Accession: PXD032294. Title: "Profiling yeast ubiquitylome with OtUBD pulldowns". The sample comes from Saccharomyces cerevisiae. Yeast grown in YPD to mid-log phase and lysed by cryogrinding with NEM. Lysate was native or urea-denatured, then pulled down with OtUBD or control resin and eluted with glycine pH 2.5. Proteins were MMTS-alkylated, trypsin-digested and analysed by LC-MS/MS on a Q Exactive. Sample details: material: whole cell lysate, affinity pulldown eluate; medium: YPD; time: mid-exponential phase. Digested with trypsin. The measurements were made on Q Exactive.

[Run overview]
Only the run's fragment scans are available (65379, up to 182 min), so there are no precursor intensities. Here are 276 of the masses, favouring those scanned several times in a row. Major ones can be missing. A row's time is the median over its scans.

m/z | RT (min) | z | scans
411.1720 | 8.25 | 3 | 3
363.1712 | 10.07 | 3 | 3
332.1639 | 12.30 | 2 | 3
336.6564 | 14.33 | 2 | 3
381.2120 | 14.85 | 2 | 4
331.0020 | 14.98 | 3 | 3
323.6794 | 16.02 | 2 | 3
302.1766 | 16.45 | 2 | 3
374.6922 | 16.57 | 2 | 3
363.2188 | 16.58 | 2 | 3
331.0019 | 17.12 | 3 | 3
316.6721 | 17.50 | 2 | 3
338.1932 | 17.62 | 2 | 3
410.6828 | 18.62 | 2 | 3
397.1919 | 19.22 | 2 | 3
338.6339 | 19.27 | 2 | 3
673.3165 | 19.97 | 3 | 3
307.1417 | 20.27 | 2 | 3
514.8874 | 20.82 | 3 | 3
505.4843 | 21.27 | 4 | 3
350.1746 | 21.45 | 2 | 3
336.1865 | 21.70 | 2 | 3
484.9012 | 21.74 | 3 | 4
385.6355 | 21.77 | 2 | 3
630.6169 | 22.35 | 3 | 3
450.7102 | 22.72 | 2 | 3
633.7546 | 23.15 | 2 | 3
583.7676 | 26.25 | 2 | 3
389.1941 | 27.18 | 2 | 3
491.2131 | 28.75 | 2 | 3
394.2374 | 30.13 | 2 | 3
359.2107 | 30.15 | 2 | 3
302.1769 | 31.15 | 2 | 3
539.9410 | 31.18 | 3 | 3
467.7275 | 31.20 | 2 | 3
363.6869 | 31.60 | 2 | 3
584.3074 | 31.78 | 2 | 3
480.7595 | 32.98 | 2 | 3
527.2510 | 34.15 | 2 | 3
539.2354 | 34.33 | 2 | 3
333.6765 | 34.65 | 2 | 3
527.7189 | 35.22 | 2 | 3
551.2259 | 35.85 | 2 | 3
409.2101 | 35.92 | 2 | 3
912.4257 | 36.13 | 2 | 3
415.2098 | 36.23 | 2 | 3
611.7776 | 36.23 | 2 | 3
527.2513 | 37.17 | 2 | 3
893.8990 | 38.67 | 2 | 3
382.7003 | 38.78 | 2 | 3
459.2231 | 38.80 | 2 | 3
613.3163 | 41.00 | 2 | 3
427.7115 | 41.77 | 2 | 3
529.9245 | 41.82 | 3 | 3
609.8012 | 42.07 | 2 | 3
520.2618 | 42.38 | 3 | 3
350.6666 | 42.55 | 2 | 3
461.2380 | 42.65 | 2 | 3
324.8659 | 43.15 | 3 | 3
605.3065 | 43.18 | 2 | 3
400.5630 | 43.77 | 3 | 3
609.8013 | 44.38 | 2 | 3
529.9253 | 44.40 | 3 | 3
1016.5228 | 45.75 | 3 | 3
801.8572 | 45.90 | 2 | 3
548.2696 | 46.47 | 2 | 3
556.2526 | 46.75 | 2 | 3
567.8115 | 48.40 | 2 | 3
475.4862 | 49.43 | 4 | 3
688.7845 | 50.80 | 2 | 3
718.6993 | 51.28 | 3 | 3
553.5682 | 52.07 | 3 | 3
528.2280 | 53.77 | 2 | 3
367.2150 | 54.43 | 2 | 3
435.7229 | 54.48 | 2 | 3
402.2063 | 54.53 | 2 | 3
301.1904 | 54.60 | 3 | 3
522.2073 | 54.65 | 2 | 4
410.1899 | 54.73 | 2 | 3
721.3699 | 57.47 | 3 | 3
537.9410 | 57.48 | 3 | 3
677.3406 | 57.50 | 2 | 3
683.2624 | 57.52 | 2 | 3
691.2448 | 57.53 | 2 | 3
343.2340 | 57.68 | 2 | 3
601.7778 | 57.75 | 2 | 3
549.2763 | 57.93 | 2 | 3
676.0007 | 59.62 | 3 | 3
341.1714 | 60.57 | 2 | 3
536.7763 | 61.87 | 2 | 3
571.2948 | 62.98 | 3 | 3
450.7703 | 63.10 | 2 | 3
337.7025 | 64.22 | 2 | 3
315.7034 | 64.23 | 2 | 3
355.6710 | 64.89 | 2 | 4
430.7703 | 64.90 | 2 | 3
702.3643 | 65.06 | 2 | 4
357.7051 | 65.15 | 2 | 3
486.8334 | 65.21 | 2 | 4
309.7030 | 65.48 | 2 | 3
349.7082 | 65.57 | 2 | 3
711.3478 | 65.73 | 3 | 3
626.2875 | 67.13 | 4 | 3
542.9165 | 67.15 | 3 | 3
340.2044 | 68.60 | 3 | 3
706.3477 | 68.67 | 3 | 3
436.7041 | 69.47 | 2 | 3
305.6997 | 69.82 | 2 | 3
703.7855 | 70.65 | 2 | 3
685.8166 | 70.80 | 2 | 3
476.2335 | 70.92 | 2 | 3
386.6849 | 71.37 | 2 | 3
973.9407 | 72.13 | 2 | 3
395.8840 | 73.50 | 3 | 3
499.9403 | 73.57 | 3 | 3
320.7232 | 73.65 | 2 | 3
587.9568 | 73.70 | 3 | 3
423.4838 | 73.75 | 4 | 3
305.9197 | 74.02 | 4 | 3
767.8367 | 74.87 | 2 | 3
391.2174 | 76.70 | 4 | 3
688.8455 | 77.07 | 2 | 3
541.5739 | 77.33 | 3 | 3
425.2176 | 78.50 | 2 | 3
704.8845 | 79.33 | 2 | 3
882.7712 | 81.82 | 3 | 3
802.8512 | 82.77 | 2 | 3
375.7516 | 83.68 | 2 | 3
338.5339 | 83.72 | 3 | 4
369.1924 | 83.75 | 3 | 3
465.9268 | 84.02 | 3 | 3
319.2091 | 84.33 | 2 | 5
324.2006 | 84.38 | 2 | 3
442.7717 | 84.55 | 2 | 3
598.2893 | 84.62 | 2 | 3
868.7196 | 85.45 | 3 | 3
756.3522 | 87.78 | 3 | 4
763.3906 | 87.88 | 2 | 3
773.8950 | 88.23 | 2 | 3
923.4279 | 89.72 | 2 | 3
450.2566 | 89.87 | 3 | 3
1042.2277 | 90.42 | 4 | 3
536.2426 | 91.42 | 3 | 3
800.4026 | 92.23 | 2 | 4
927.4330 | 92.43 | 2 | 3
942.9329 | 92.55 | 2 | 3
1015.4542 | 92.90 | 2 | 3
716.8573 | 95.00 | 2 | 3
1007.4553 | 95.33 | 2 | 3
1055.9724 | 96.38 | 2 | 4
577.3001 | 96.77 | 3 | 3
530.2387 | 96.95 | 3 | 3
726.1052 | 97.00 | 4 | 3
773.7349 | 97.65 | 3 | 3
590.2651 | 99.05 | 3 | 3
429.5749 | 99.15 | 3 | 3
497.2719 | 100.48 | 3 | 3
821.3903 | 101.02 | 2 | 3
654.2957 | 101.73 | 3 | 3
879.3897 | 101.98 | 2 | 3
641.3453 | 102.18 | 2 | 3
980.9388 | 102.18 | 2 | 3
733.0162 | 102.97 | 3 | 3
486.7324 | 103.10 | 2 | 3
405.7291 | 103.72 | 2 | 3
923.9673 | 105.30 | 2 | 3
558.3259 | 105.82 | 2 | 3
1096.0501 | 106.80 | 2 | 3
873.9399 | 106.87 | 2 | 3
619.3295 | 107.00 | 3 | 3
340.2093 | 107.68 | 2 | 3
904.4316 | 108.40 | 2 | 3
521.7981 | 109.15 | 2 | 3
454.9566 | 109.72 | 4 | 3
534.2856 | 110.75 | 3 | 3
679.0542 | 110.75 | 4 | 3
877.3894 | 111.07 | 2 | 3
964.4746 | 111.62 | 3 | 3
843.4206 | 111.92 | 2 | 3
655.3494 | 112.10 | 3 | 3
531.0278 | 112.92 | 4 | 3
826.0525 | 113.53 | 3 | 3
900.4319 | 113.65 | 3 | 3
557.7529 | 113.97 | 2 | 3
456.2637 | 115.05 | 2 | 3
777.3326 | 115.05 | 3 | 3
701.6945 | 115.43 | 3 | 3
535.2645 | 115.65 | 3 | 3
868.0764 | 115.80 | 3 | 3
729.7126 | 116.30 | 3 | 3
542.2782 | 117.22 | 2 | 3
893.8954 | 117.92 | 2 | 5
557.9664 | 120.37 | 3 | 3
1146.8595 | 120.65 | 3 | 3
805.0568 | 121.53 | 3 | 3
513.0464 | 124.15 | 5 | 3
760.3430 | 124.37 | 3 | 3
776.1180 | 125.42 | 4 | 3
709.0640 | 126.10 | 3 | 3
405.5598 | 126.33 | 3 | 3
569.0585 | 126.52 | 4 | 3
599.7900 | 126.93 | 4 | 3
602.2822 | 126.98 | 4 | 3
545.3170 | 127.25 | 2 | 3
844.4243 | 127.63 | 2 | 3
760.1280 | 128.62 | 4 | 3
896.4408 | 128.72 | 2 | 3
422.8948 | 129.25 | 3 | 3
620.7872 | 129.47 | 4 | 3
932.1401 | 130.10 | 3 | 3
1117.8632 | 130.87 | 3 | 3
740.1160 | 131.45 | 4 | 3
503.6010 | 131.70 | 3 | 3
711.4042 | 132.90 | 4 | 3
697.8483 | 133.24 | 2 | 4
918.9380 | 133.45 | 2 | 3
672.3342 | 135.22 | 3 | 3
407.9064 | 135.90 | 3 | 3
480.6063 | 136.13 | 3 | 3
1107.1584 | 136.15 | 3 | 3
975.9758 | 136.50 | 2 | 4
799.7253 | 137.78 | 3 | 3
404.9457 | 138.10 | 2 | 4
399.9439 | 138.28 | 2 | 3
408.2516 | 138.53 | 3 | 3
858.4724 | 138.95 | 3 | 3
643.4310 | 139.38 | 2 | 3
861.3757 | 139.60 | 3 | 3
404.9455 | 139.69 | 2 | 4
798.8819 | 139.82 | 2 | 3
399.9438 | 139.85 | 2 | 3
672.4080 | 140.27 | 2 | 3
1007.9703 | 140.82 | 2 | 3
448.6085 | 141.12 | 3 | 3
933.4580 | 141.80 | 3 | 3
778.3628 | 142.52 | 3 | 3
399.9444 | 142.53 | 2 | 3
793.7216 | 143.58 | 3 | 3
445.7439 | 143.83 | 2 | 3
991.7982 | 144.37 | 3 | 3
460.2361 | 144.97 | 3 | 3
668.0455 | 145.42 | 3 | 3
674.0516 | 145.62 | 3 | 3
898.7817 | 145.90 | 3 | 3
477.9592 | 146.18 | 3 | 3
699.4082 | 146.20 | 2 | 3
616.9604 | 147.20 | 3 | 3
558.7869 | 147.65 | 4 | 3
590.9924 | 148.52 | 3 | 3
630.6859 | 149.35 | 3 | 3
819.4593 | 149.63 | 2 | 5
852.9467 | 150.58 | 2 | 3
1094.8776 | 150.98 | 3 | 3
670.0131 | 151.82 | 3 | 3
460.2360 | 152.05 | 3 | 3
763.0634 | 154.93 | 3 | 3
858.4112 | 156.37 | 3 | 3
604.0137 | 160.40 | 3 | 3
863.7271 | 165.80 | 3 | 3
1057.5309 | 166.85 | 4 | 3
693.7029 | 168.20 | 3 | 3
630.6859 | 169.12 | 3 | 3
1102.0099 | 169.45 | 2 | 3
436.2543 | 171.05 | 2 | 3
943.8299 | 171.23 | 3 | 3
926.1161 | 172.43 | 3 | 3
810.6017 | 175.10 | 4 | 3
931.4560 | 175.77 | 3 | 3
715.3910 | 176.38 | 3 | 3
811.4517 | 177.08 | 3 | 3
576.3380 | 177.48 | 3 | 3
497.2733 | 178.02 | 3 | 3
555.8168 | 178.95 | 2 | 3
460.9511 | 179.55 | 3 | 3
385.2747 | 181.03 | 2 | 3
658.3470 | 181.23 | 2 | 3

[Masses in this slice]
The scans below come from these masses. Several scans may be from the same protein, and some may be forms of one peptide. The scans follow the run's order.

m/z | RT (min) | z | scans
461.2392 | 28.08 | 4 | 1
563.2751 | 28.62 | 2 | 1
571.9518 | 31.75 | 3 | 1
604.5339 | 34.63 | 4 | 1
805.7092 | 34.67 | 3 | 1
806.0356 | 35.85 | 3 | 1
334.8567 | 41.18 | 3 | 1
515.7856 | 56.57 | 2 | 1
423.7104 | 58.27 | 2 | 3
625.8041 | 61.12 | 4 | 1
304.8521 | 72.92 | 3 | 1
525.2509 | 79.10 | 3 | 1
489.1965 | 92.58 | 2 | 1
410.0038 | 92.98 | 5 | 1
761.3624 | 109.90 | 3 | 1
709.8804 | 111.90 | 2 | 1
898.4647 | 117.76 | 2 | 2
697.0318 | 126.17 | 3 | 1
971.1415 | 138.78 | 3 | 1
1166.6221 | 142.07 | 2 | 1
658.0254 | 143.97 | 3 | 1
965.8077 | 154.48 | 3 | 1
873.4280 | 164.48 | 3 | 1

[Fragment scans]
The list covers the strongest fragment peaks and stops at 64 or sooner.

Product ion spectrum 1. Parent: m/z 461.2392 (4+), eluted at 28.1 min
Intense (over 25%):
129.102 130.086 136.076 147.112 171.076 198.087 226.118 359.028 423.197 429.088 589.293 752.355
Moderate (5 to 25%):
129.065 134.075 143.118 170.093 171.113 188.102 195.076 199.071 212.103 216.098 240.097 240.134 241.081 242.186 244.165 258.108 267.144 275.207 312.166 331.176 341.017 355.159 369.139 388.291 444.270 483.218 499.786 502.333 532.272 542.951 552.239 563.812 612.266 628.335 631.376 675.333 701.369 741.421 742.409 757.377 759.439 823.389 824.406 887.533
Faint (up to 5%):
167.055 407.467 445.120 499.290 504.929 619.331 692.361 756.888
Candidate sequences:
  QSPQEQEQKQENLKK, probability 99%
Fragment ions:
129.102  y1-H2O
130.086  y1-NH3
147.112  y1
188.102  a2
198.087  b2-H2O
199.071  b2-NH3
216.098  b2
275.207  y2
355.159  internal-PQE
388.291  y3
407.467  y13++++
423.197  b4-H2O
444.270  y7++
483.218  internal-PQEQ
499.290  y8-H2O++
499.786  y8-NH3++
502.333  y4
542.951  y13+++
552.239  b5-H2O
563.812  y9-H2O++
628.335  y10-NH3++
631.376  y5
692.361  y11-H2O++
701.369  y11++
741.421  y6-H2O
742.409  y6-NH3
756.888  y12-NH3++
759.439  y6
887.533  y7

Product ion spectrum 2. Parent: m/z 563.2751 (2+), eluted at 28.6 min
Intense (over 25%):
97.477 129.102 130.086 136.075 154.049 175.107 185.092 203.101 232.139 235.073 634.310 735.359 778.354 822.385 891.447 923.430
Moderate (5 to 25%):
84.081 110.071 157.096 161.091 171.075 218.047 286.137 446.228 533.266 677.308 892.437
Candidate sequences:
  TTTSTTSVDGR, probability 99%
Fragment ions:
175.107  a2
185.092  b2-H2O
203.101  b2
232.139  y2
286.137  b3-H2O
446.228  y4
533.266  y5
634.310  y6
735.359  y7
822.385  y8
923.430  y9

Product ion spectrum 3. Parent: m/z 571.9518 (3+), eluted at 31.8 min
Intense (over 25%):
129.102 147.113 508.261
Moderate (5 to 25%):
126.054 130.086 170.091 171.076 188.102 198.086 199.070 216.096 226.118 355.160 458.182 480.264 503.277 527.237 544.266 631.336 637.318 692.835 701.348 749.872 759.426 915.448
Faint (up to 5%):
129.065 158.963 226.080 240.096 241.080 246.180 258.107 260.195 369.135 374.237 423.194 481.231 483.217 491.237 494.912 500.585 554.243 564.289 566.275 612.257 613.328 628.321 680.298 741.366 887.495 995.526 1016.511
Relative to scan 1, this peptide measures about 128.09 Da lighter. Recurring here: scan 1's b2 and y1. Moved by the same mass: scan 1's y3 to 260.195 (y2 here), y4 to 374.237 (y3 here), y5 to 503.277 (y4 here), y6 to 631.336 (y5 here), y7 to 759.426 (y6 here).
Candidate sequences:
  QSPQEQEQKQENLK, probability 99%
Fragment ions:
129.102  y1-H2O
130.086  y1-NH3
147.113  y1
188.102  a2
198.086  b2-H2O
199.070  b2-NH3
216.096  b2
260.195  y2
355.160  internal-PQE
374.237  y3
423.194  b4-H2O
483.217  internal-PQEQ
503.277  y4
564.289  y9-NH3++
566.275  precursor-NH3+++
612.257  internal-PQEQE
613.328  y5-H2O
631.336  y5
637.318  y10++
680.298  b6-H2O
692.835  y11-NH3++
701.348  y11++
741.366  y12-NH3++
749.872  y12++
759.426  y6
887.495  y7

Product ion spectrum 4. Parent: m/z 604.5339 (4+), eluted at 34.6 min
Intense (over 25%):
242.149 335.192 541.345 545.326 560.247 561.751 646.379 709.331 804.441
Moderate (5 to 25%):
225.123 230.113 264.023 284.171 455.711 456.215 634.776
Candidate sequences:
  RAEGSHANSPDSSNSNGTTPISTK, probability 90%
Fragment ions:
335.192  y3
455.711  b9++
456.215  b9++ M+1
545.326  y5
561.751  b11++
646.379  y6
709.331  b7
804.441  y8

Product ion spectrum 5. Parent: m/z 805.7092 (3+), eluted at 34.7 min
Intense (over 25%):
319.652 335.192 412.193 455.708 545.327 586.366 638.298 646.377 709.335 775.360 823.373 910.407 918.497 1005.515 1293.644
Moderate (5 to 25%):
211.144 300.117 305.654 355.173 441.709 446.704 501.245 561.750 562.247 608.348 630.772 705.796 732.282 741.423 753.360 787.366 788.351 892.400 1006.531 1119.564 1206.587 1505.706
Same neutral mass as scan 4, in a different charge state and at about the same time. The peaks in common include that scan's b7, b9++, b11++, y3, y5 and y6.
Candidate sequences:
  RAEGSHANSPDSSNSNGTTPISTK, probability 99%
Fragment ions:
211.144  internal-PI
300.117  internal-SPD
319.652  b6++
335.192  y3
355.173  b7++
412.193  b8++
446.704  b9-H2O++
455.708  b9++
501.245  b5
545.327  y5
561.750  b11++
562.247  b11++ M+1
638.298  b6
646.377  y6
705.796  b14++
709.335  b7
753.360  y15++
788.351  y16-NH3++
823.373  b8
892.400  b9-H2O
910.407  b9
918.497  y9
1005.515  y10
1119.564  y11
1206.587  y12
1293.644  y13
1505.706  y15

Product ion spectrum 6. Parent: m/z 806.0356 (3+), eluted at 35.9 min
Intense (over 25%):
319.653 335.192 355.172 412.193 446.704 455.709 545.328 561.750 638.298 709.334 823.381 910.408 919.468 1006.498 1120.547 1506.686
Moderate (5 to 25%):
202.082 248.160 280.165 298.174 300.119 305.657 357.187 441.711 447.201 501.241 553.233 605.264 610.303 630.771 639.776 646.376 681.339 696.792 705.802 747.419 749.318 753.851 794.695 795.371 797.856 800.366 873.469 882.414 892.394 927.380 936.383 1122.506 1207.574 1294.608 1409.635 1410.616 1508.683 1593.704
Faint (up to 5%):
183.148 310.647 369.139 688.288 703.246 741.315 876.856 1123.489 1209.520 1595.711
Relative to scan 4, this peptide measures about 0.98 Da heavier. The peaks in common include scan 4's b7, b9++, b11++, y3, y5 and y6.
Candidate sequences:
  RAEGSHANSPDSSNSN[+0.9840]GTTPISTK, probability 90%
Fragment ions:
202.082  internal-NS
248.160  y2
280.165  internal-PIS-H2O
298.174  internal-PIS
300.119  internal-SPD
310.647  b6-H2O++
319.653  b6++
335.192  y3
355.172  b7++
357.187  b3
412.193  b8++
446.704  b9-H2O++
447.201  b9-NH3++
455.709  b9++
501.241  b5
545.328  y5
553.233  b11-NH3++
561.750  b11++
605.264  b12++
610.303  a6
638.298  b6
639.776  b13-H2O++
646.376  y6
681.339  a7
696.792  b14-H2O++
705.802  b14++
709.334  b7
747.419  y7
749.318  b15++
753.851  y15++
800.366  precursor-NH3+++
823.381  b8
876.856  b18-H2O++
882.414  a9
892.394  b9-H2O
910.408  b9
919.468  y9
927.380  b19-H2O++
936.383  b19++
1006.498  y10
1120.547  y11
1207.574  y12
1209.520  b12
1294.608  y13
1409.635  y14
1506.686  y15
1593.704  y16

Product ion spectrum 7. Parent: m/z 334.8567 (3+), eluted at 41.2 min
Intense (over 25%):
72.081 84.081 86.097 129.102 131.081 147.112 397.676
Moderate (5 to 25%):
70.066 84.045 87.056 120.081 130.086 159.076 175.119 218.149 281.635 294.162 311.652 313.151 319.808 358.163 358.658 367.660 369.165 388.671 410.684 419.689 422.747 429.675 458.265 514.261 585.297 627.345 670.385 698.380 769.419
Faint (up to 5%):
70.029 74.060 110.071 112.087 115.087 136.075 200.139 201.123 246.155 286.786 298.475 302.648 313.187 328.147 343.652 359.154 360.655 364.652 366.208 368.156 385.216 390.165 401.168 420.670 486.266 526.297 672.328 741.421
Candidate sequences:
  SAIRDEIAK, probability 99%
Fragment ions:
74.060  y1++
84.045  Imm-E-H2O
84.081  Imm-K-NH3
86.097  Imm-L/I
112.087  Imm-R-NH3
129.102  y1-H2O
130.086  y1-NH3
131.081  a2
147.112  y1
159.076  b2
200.139  y2-H2O
201.123  y2-NH3
218.149  y2
358.163  internal-DEI
366.208  y6++
385.216  internal-IRD
422.747  y7++
458.265  y8++
514.261  internal-IRDE
672.328  b6

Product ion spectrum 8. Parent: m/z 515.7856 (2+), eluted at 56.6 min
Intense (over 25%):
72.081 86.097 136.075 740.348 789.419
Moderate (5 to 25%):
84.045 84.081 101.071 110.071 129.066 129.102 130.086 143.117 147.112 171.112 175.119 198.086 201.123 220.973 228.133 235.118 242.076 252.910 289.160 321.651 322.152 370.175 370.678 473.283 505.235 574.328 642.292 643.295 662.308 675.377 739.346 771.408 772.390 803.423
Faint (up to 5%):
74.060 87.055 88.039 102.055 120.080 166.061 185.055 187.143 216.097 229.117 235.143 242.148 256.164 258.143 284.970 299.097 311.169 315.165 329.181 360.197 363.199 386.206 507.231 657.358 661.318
Candidate sequences:
  AGINTTLNAR, probability 99%
Fragment ions:
74.060  Imm-T
86.097  Imm-L/I
87.055  Imm-N
101.071  a2
129.066  b2
175.119  y1
242.148  b3
311.169  internal-INT-H2O
329.181  internal-INT
360.197  y3
386.206  y7-H2O++
473.283  y4
574.328  y5
657.358  y6-H2O
675.377  y6
771.408  y7-H2O
772.390  y7-NH3
789.419  y7

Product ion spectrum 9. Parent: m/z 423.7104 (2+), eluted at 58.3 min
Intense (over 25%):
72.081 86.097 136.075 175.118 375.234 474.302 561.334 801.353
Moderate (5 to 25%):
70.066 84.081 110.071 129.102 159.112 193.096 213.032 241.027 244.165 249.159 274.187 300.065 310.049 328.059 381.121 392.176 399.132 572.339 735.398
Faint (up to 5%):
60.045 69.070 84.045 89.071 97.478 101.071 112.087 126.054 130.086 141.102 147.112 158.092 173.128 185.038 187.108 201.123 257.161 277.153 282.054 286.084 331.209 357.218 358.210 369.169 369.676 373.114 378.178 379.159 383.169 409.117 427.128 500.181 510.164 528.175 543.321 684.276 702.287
Candidate sequences: unknown

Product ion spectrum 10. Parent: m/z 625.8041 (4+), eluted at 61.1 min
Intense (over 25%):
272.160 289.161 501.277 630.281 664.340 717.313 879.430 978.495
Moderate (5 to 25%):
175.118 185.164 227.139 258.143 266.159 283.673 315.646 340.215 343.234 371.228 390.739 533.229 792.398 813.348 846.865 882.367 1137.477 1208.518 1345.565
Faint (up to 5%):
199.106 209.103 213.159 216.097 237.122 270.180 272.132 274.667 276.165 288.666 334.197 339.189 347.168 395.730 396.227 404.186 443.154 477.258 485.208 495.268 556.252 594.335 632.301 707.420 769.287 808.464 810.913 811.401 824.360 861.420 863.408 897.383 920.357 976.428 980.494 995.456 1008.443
Candidate sequences:
  HKQTVLTPSYHAEQYSPEDNR, probability 99%
Fragment ions:
175.118  y1
266.159  b2
272.132  y2-NH3
288.666  b5-H2O++
289.161  y2
315.646  y5++
395.730  b7-H2O++
396.227  b7-NH3++
404.186  y3
477.258  b4-H2O
495.268  b4
533.229  y4
556.252  internal-PSYHA
594.335  b5
630.281  y5
707.420  b6
717.313  y6
808.464  b7
810.913  b14++
846.865  y14++
897.383  y15++
1008.443  y8
1137.477  y9
1208.518  y10
1345.565  y11
Likely co-fragmented peptide: TGLVSQYPQTR/2 at m/z 625.33, with b3 272.160, y2 276.165, b4 371.228, y4 501.277, y5 664.340, y6 792.398, y7 879.430, y8 978.495

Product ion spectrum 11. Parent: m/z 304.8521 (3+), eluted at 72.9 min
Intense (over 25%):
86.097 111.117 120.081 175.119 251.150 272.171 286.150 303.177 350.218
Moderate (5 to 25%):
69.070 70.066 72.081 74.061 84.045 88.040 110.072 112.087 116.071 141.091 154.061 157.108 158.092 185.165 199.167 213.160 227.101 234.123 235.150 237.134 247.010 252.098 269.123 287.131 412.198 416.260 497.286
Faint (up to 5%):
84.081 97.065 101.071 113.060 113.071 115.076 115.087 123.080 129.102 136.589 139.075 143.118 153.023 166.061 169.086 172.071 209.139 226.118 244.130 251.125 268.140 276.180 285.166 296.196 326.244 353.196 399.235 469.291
Candidate sequences:
  LHVFLQR, probability 98%
Fragment ions:
72.081  Imm-V
84.045  Imm-Q-NH3
86.097  Imm-L/I
101.071  Imm-Q
110.072  Imm-H
112.087  Imm-R-NH3
120.081  Imm-F
157.108  y1-H2O
158.092  y1-NH3
175.119  y1
209.139  internal-HV-CO
237.134  internal-HV
251.150  b2
285.166  y2-H2O
286.150  y2-NH3
303.177  y2
350.218  b3
399.235  y3-NH3
416.260  y3
469.291  a4
497.286  b4

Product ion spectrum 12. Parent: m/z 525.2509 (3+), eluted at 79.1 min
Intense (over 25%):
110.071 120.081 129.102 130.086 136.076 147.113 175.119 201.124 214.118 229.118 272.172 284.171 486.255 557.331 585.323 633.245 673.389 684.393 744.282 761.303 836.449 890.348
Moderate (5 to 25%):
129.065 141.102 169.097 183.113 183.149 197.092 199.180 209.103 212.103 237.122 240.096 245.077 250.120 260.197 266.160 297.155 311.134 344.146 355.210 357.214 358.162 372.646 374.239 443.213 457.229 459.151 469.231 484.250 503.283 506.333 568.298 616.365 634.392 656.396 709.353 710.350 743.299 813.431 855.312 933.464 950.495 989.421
Candidate sequences:
  KIDEVVEQC[+45.9877]EAHK, probability 99%
Fragment ions:
110.071  Imm-H
129.102  y1-H2O
130.086  y1-NH3
147.113  y1
266.160  y2-H2O
284.171  y2
344.146  internal-DEV
355.210  y3
357.214  b3
358.162  internal-IDE
372.646  y6-NH3++
443.213  internal-DEVV
457.229  internal-IDEV
469.231  b4-NH3
484.250  y4
486.255  b4
557.331  a5
568.298  b5-NH3
585.323  b5
633.245  y5
656.396  a6
684.393  b6
743.299  y6-H2O
744.282  y6-NH3
761.303  y6
813.431  b7
890.348  y7
989.421  y8

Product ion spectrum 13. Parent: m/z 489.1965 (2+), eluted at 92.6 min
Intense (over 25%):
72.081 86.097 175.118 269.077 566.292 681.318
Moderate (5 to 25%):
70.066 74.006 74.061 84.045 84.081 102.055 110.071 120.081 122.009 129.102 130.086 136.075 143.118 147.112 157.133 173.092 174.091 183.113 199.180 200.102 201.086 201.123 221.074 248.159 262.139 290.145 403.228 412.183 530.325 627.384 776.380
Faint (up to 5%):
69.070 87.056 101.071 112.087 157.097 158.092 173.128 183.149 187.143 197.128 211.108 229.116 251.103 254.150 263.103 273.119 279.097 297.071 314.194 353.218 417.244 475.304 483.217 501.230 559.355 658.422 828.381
Candidate sequences:
  C[+45.9877]FDYIDR, probability 99%
Fragment ions:
86.097  Imm-L/I
112.087  Imm-R-NH3
120.081  Imm-F
122.009  a1
136.075  Imm-Y
158.092  y1-NH3
175.118  y1
201.123  internal-ID-CO
229.116  internal-ID
251.103  internal-DY-CO
263.103  internal-FD
269.077  a2
273.119  y2-NH3
279.097  internal-DY
290.145  y2
297.071  b2
403.228  y3
566.292  y4
681.318  y5
828.381  y6

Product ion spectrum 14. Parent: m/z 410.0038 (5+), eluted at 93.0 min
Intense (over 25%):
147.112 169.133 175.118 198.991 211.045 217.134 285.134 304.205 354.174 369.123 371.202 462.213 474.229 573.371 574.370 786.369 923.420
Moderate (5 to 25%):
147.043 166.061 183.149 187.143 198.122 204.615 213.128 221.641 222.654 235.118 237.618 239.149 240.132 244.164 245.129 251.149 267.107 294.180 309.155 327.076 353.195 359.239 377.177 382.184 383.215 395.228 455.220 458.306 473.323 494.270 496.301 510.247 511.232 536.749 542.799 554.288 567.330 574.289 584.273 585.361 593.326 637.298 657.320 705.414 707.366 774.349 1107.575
Candidate sequences:
  YPHFQVHYVVHYPSDR selected as M+2, probability 90%
Fragment ions:
175.118  y1
237.618  y4++
377.177  y3
455.220  b7++
474.229  y4
536.749  b8++
637.298  y5
774.349  y6

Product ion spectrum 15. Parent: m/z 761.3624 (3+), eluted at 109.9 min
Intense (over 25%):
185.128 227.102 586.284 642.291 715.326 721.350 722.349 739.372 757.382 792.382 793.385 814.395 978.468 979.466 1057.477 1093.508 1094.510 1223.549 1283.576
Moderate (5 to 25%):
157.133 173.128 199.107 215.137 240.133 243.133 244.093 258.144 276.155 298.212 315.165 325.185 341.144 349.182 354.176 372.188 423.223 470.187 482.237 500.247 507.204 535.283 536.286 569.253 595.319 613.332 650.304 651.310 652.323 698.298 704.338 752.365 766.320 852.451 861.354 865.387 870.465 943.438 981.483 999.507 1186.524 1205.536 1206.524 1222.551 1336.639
Candidate sequences:
  EK[+114.0317]QIGSIEPENEVEYFEK, probability 35%
Fragment ions:
199.107  internal-EP-CO
215.137  internal-IE-CO
227.102  internal-EP
243.133  internal-IE
244.093  internal-EN
258.144  y2-H2O
276.155  y2
341.144  internal-PEN
423.223  y3
470.187  internal-EPEN
500.247  b8++
569.253  y4-NH3
586.284  y4
642.291  y10++
652.323  b5-H2O
698.298  y5-NH3
715.326  y5
814.395  y6
852.451  b7-H2O
943.438  y7
981.483  b8-H2O
999.507  b8
1057.477  y8
1186.524  y9
1283.576  y10

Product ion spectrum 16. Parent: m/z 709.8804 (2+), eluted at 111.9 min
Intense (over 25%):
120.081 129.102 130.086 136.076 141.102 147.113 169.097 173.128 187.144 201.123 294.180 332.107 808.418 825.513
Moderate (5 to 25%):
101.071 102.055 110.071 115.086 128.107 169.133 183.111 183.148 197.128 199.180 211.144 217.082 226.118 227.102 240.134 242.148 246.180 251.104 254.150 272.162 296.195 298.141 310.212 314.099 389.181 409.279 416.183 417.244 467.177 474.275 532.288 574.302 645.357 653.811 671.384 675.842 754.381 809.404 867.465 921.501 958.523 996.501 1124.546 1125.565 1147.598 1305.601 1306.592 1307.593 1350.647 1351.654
Candidate sequences:
  SIAPEIYGNLDVK, probability 99%
Fragment ions:
102.055  Imm-E
129.102  y1-H2O
130.086  y1-NH3
136.076  Imm-Y
147.113  y1
173.128  a2
183.111  b2-H2O
201.123  b2
246.180  y2
254.150  b3-H2O
272.162  b3
298.141  internal-APE
574.302  y10++
645.357  y6
808.418  y7
921.501  y8
1147.598  y10

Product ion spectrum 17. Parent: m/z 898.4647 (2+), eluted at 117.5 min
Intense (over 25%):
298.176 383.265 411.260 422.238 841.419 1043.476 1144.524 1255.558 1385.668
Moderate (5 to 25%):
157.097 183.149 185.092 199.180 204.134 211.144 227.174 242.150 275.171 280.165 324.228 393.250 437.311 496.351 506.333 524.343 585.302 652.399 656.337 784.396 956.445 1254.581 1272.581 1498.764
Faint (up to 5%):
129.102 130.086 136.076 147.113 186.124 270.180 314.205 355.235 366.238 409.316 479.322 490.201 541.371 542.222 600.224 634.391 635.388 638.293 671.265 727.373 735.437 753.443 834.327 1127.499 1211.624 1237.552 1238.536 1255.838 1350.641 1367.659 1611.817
Candidate sequences: unknown

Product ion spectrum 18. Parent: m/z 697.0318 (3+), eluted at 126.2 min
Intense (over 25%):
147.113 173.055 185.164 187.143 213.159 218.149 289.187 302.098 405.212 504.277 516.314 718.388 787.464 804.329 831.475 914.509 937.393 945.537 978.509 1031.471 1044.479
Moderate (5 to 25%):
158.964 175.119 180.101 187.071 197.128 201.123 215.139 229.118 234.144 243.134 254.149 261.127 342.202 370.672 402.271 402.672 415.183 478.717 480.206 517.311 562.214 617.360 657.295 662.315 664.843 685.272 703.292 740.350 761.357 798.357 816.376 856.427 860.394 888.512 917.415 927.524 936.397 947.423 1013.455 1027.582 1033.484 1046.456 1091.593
Candidate sequences:
  HTVM[+15.9949]MSLGTGIGTGLLVGNSK, probability 60%
  HTVMM[+15.9949]SLGTGIGTGLLVGNSK, probability 35%
Fragment ions (first sequence):
147.113  y1
234.144  y2
405.212  y4
478.717  b9-H2O++
504.277  y5
617.360  y6
685.272  b6-H2O
703.292  b6
787.464  y8
798.357  b7-H2O
816.376  b7
888.512  y9
927.524  y10-H2O
945.537  y10
1013.455  b10-H2O
1031.471  b10

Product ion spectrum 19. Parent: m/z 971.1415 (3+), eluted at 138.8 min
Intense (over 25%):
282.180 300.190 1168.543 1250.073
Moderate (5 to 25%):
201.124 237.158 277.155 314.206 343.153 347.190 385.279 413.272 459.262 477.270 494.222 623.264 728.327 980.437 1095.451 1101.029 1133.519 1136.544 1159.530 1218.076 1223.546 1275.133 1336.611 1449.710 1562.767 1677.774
Candidate sequences:
  VSLLYANETENDILLKDELDEM[+15.9949]AEK, probability 90%
Fragment ions:
201.124  internal-SL
277.155  internal-LY
282.180  b3-H2O
300.190  b3
314.206  internal-SLL
347.190  y3
385.279  a4
413.272  b4
477.270  internal-SLLY
494.222  y4
623.264  y5
980.437  y8
1095.451  y9
1136.544  b20-NH3++
1159.530  y20-H2O++
1168.543  y20++
1218.076  y21-CH4SO++
1223.546  y10
1250.073  y21++
1336.611  y11
1449.710  y12

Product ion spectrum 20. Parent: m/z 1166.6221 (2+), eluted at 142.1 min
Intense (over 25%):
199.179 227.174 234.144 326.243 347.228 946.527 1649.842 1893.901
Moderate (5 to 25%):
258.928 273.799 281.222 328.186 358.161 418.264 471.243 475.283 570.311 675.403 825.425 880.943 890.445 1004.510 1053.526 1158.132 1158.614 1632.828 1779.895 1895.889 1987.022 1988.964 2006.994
Candidate sequences: unassigned

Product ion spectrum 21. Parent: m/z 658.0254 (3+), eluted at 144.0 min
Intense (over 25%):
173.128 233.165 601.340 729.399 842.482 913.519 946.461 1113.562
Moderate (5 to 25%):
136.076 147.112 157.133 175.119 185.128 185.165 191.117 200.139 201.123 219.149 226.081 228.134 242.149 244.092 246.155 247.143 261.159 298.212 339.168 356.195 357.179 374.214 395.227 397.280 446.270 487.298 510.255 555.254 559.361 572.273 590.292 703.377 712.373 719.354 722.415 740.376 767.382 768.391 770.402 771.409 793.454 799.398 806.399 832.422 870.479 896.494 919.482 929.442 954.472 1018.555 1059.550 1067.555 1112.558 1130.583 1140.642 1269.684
Candidate sequences:
  IFGGSQIENLALQNIQAR, probability 99%
Fragment ions:
157.133  internal-LA-CO
175.119  y1
185.128  internal-LA
200.139  internal-NL-CO
226.081  internal-EN-H2O
228.134  internal-NL
233.165  a2
242.149  internal-QI
244.092  internal-EN
246.155  y2
261.159  b2
298.212  internal-LAL
356.195  internal-LQN
374.214  y3
487.298  y4
590.292  b6
601.340  y5
703.377  b7
712.373  y6-NH3
729.399  y6
832.422  b8
842.482  y7
896.494  y8-NH3
913.519  y8
929.442  b9-NH3
946.461  b9
1059.550  b10
1113.562  b11-NH3
1130.583  b11
1140.642  y10
1269.684  y11

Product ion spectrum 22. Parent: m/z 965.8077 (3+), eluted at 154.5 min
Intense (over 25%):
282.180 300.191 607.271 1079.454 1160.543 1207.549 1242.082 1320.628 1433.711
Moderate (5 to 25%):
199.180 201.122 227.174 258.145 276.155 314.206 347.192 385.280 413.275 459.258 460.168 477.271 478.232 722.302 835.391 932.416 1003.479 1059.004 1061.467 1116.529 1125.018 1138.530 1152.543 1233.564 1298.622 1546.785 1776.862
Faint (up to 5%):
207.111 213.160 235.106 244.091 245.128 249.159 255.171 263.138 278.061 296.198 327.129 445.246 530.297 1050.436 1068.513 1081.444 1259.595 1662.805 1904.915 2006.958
Compared with scan 19, the neutral mass is about 16.00 Da lighter. The peaks in common include scan 19's b3, b4 and y3. Shifted by that mass: scan 19's y4 to 478.232, y5 to 607.271, y9 to 1079.454, y10 to 1207.549, y11 to 1320.628.
Candidate sequences:
  VSLLYANETENDILLKDELDEMAEK, probability 99%
Fragment ions:
199.180  internal-LL-CO
201.122  internal-SL
207.111  internal-YA-CO
227.174  internal-LL
235.106  internal-YA
244.091  internal-NE
258.145  y2-H2O
276.155  y2
282.180  b3-H2O
296.198  internal-SLL-H2O
300.191  b3
314.206  internal-SLL
347.192  y3
385.280  a4
413.275  b4
460.168  internal-TEND
477.271  internal-SLLY
478.232  y4
607.271  y5
722.302  y6
835.391  y7
1003.479  y17++
1059.004  y18-H2O++
1079.454  y9
1125.018  y19++
1160.543  y20++
1207.549  y10
1233.564  y21-NH3++
1242.082  y21++
1298.622  y22++
1320.628  y11
1433.711  y12
1546.785  y13
1904.915  y16

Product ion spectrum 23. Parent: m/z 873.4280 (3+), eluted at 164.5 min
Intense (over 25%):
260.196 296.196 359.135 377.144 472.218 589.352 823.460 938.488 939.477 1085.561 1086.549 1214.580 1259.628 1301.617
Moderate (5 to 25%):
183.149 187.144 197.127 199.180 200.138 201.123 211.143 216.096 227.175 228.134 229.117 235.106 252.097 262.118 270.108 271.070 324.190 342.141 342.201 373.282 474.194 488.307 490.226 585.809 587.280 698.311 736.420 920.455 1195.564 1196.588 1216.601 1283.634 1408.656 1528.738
Candidate sequences:
  AW[+3.9949]DLLQSGSQNISEFDSFTDILK, probability 90%
Fragment ions:
187.144  y3++
199.180  internal-LL-CO
200.138  internal-NI-CO
201.123  internal-IS
216.096  internal-QS
227.175  internal-LL
228.134  internal-NI
229.117  internal-DL
235.106  internal-SF
260.196  y2
262.118  b2
342.201  internal-DLL
359.135  b3-H2O
373.282  y3
377.144  b3
472.218  b4-H2O
488.307  y4
490.226  b4
589.352  y5
736.420  y6
823.460  y7
920.455  y8-H2O
938.488  y8
1085.561  y9
1196.588  y10-H2O
1214.580  y10
1283.634  y11-H2O
1301.617  y11
1528.738  y13

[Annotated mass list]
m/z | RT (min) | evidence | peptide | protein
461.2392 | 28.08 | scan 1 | QSPQEQEQKQENLKK | GNP1
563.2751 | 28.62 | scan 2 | TTTSTTSVDGR | PBP4
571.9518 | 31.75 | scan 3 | QSPQEQEQKQENLK | GNP1
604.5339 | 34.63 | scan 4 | RAEGSHANSPDSSNSNGTTPISTK | GNP1
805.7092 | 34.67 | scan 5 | RAEGSHANSPDSSNSNGTTPISTK | GNP1
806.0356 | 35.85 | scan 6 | RAEGSHANSPDSSNSN[+0.9840]GTTPISTK | GNP1
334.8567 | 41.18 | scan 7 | SAIRDEIAK | RPN12
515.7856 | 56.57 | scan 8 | AGINTTLNAR | MCM7
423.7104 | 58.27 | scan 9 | not assigned | -
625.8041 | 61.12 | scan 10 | HKQTVLTPSYHAEQYSPEDNR | QNS1
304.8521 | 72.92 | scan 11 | LHVFLQR | AMD1
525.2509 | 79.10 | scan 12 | KIDEVVEQC[+45.9877]EAHK | QNS1
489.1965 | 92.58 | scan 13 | C[+45.9877]FDYIDR | GNP1
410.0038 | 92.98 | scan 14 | YPHFQVHYVVHYPSDR selected as M+2 | PGA3
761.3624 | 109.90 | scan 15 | EK[+114.0317]QIGSIEPENEVEYFEK (only a guess) | GNP1, if the peptide is right
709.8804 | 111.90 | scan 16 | SIAPEIYGNLDVK | MCM7
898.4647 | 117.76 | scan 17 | not assigned | -
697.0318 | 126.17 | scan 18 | HTVM[+15.9949]MSLGTGIGTGLLVGNSK (site uncertain) | GNP1
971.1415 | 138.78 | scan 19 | VSLLYANETENDILLKDELDEM[+15.9949]AEK | PGA3
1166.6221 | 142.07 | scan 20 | not assigned | -
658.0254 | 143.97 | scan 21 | IFGGSQIENLALQNIQAR | QNS1
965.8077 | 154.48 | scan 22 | VSLLYANETENDILLKDELDEMAEK | PGA3
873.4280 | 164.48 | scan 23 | AW[+3.9949]DLLQSGSQNISEFDSFTDILK | RPN12

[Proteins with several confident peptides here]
- Scans 1, 3, 4, 5, 6, 13 and 18: 5 peptides of High-affinity glutamine permease (GNP1, P48813). These scans cover residues 86-109, 133-147, 153-173 and 472-478 of its 663 residues. Scan 15 may belong here too.
- Scans 7 and 23: 2 peptides of 26S proteasome regulatory subunit RPN12 (RPN12, P32496). These scans cover residues 160-191 of its 274 residues.
- Scans 8 and 16: 2 peptides of DNA replication licensing factor MCM7 (MCM7, P38132). These scans cover residues 417-429 and 551-560 of its 845 residues.
- Scans 10, 12 and 21: 3 peptides of Glutamine-dependent NAD(+) synthetase (QNS1, P38795). These scans cover residues 475-492, 654-674 and 692-704 of its 714 residues.
- Scans 14, 19 and 22: 2 peptides of Plasma membrane-associated coenzyme Q6 reductase PGA3 (PGA3, Q12746). These scans cover residues 209-249 of its 312 residues.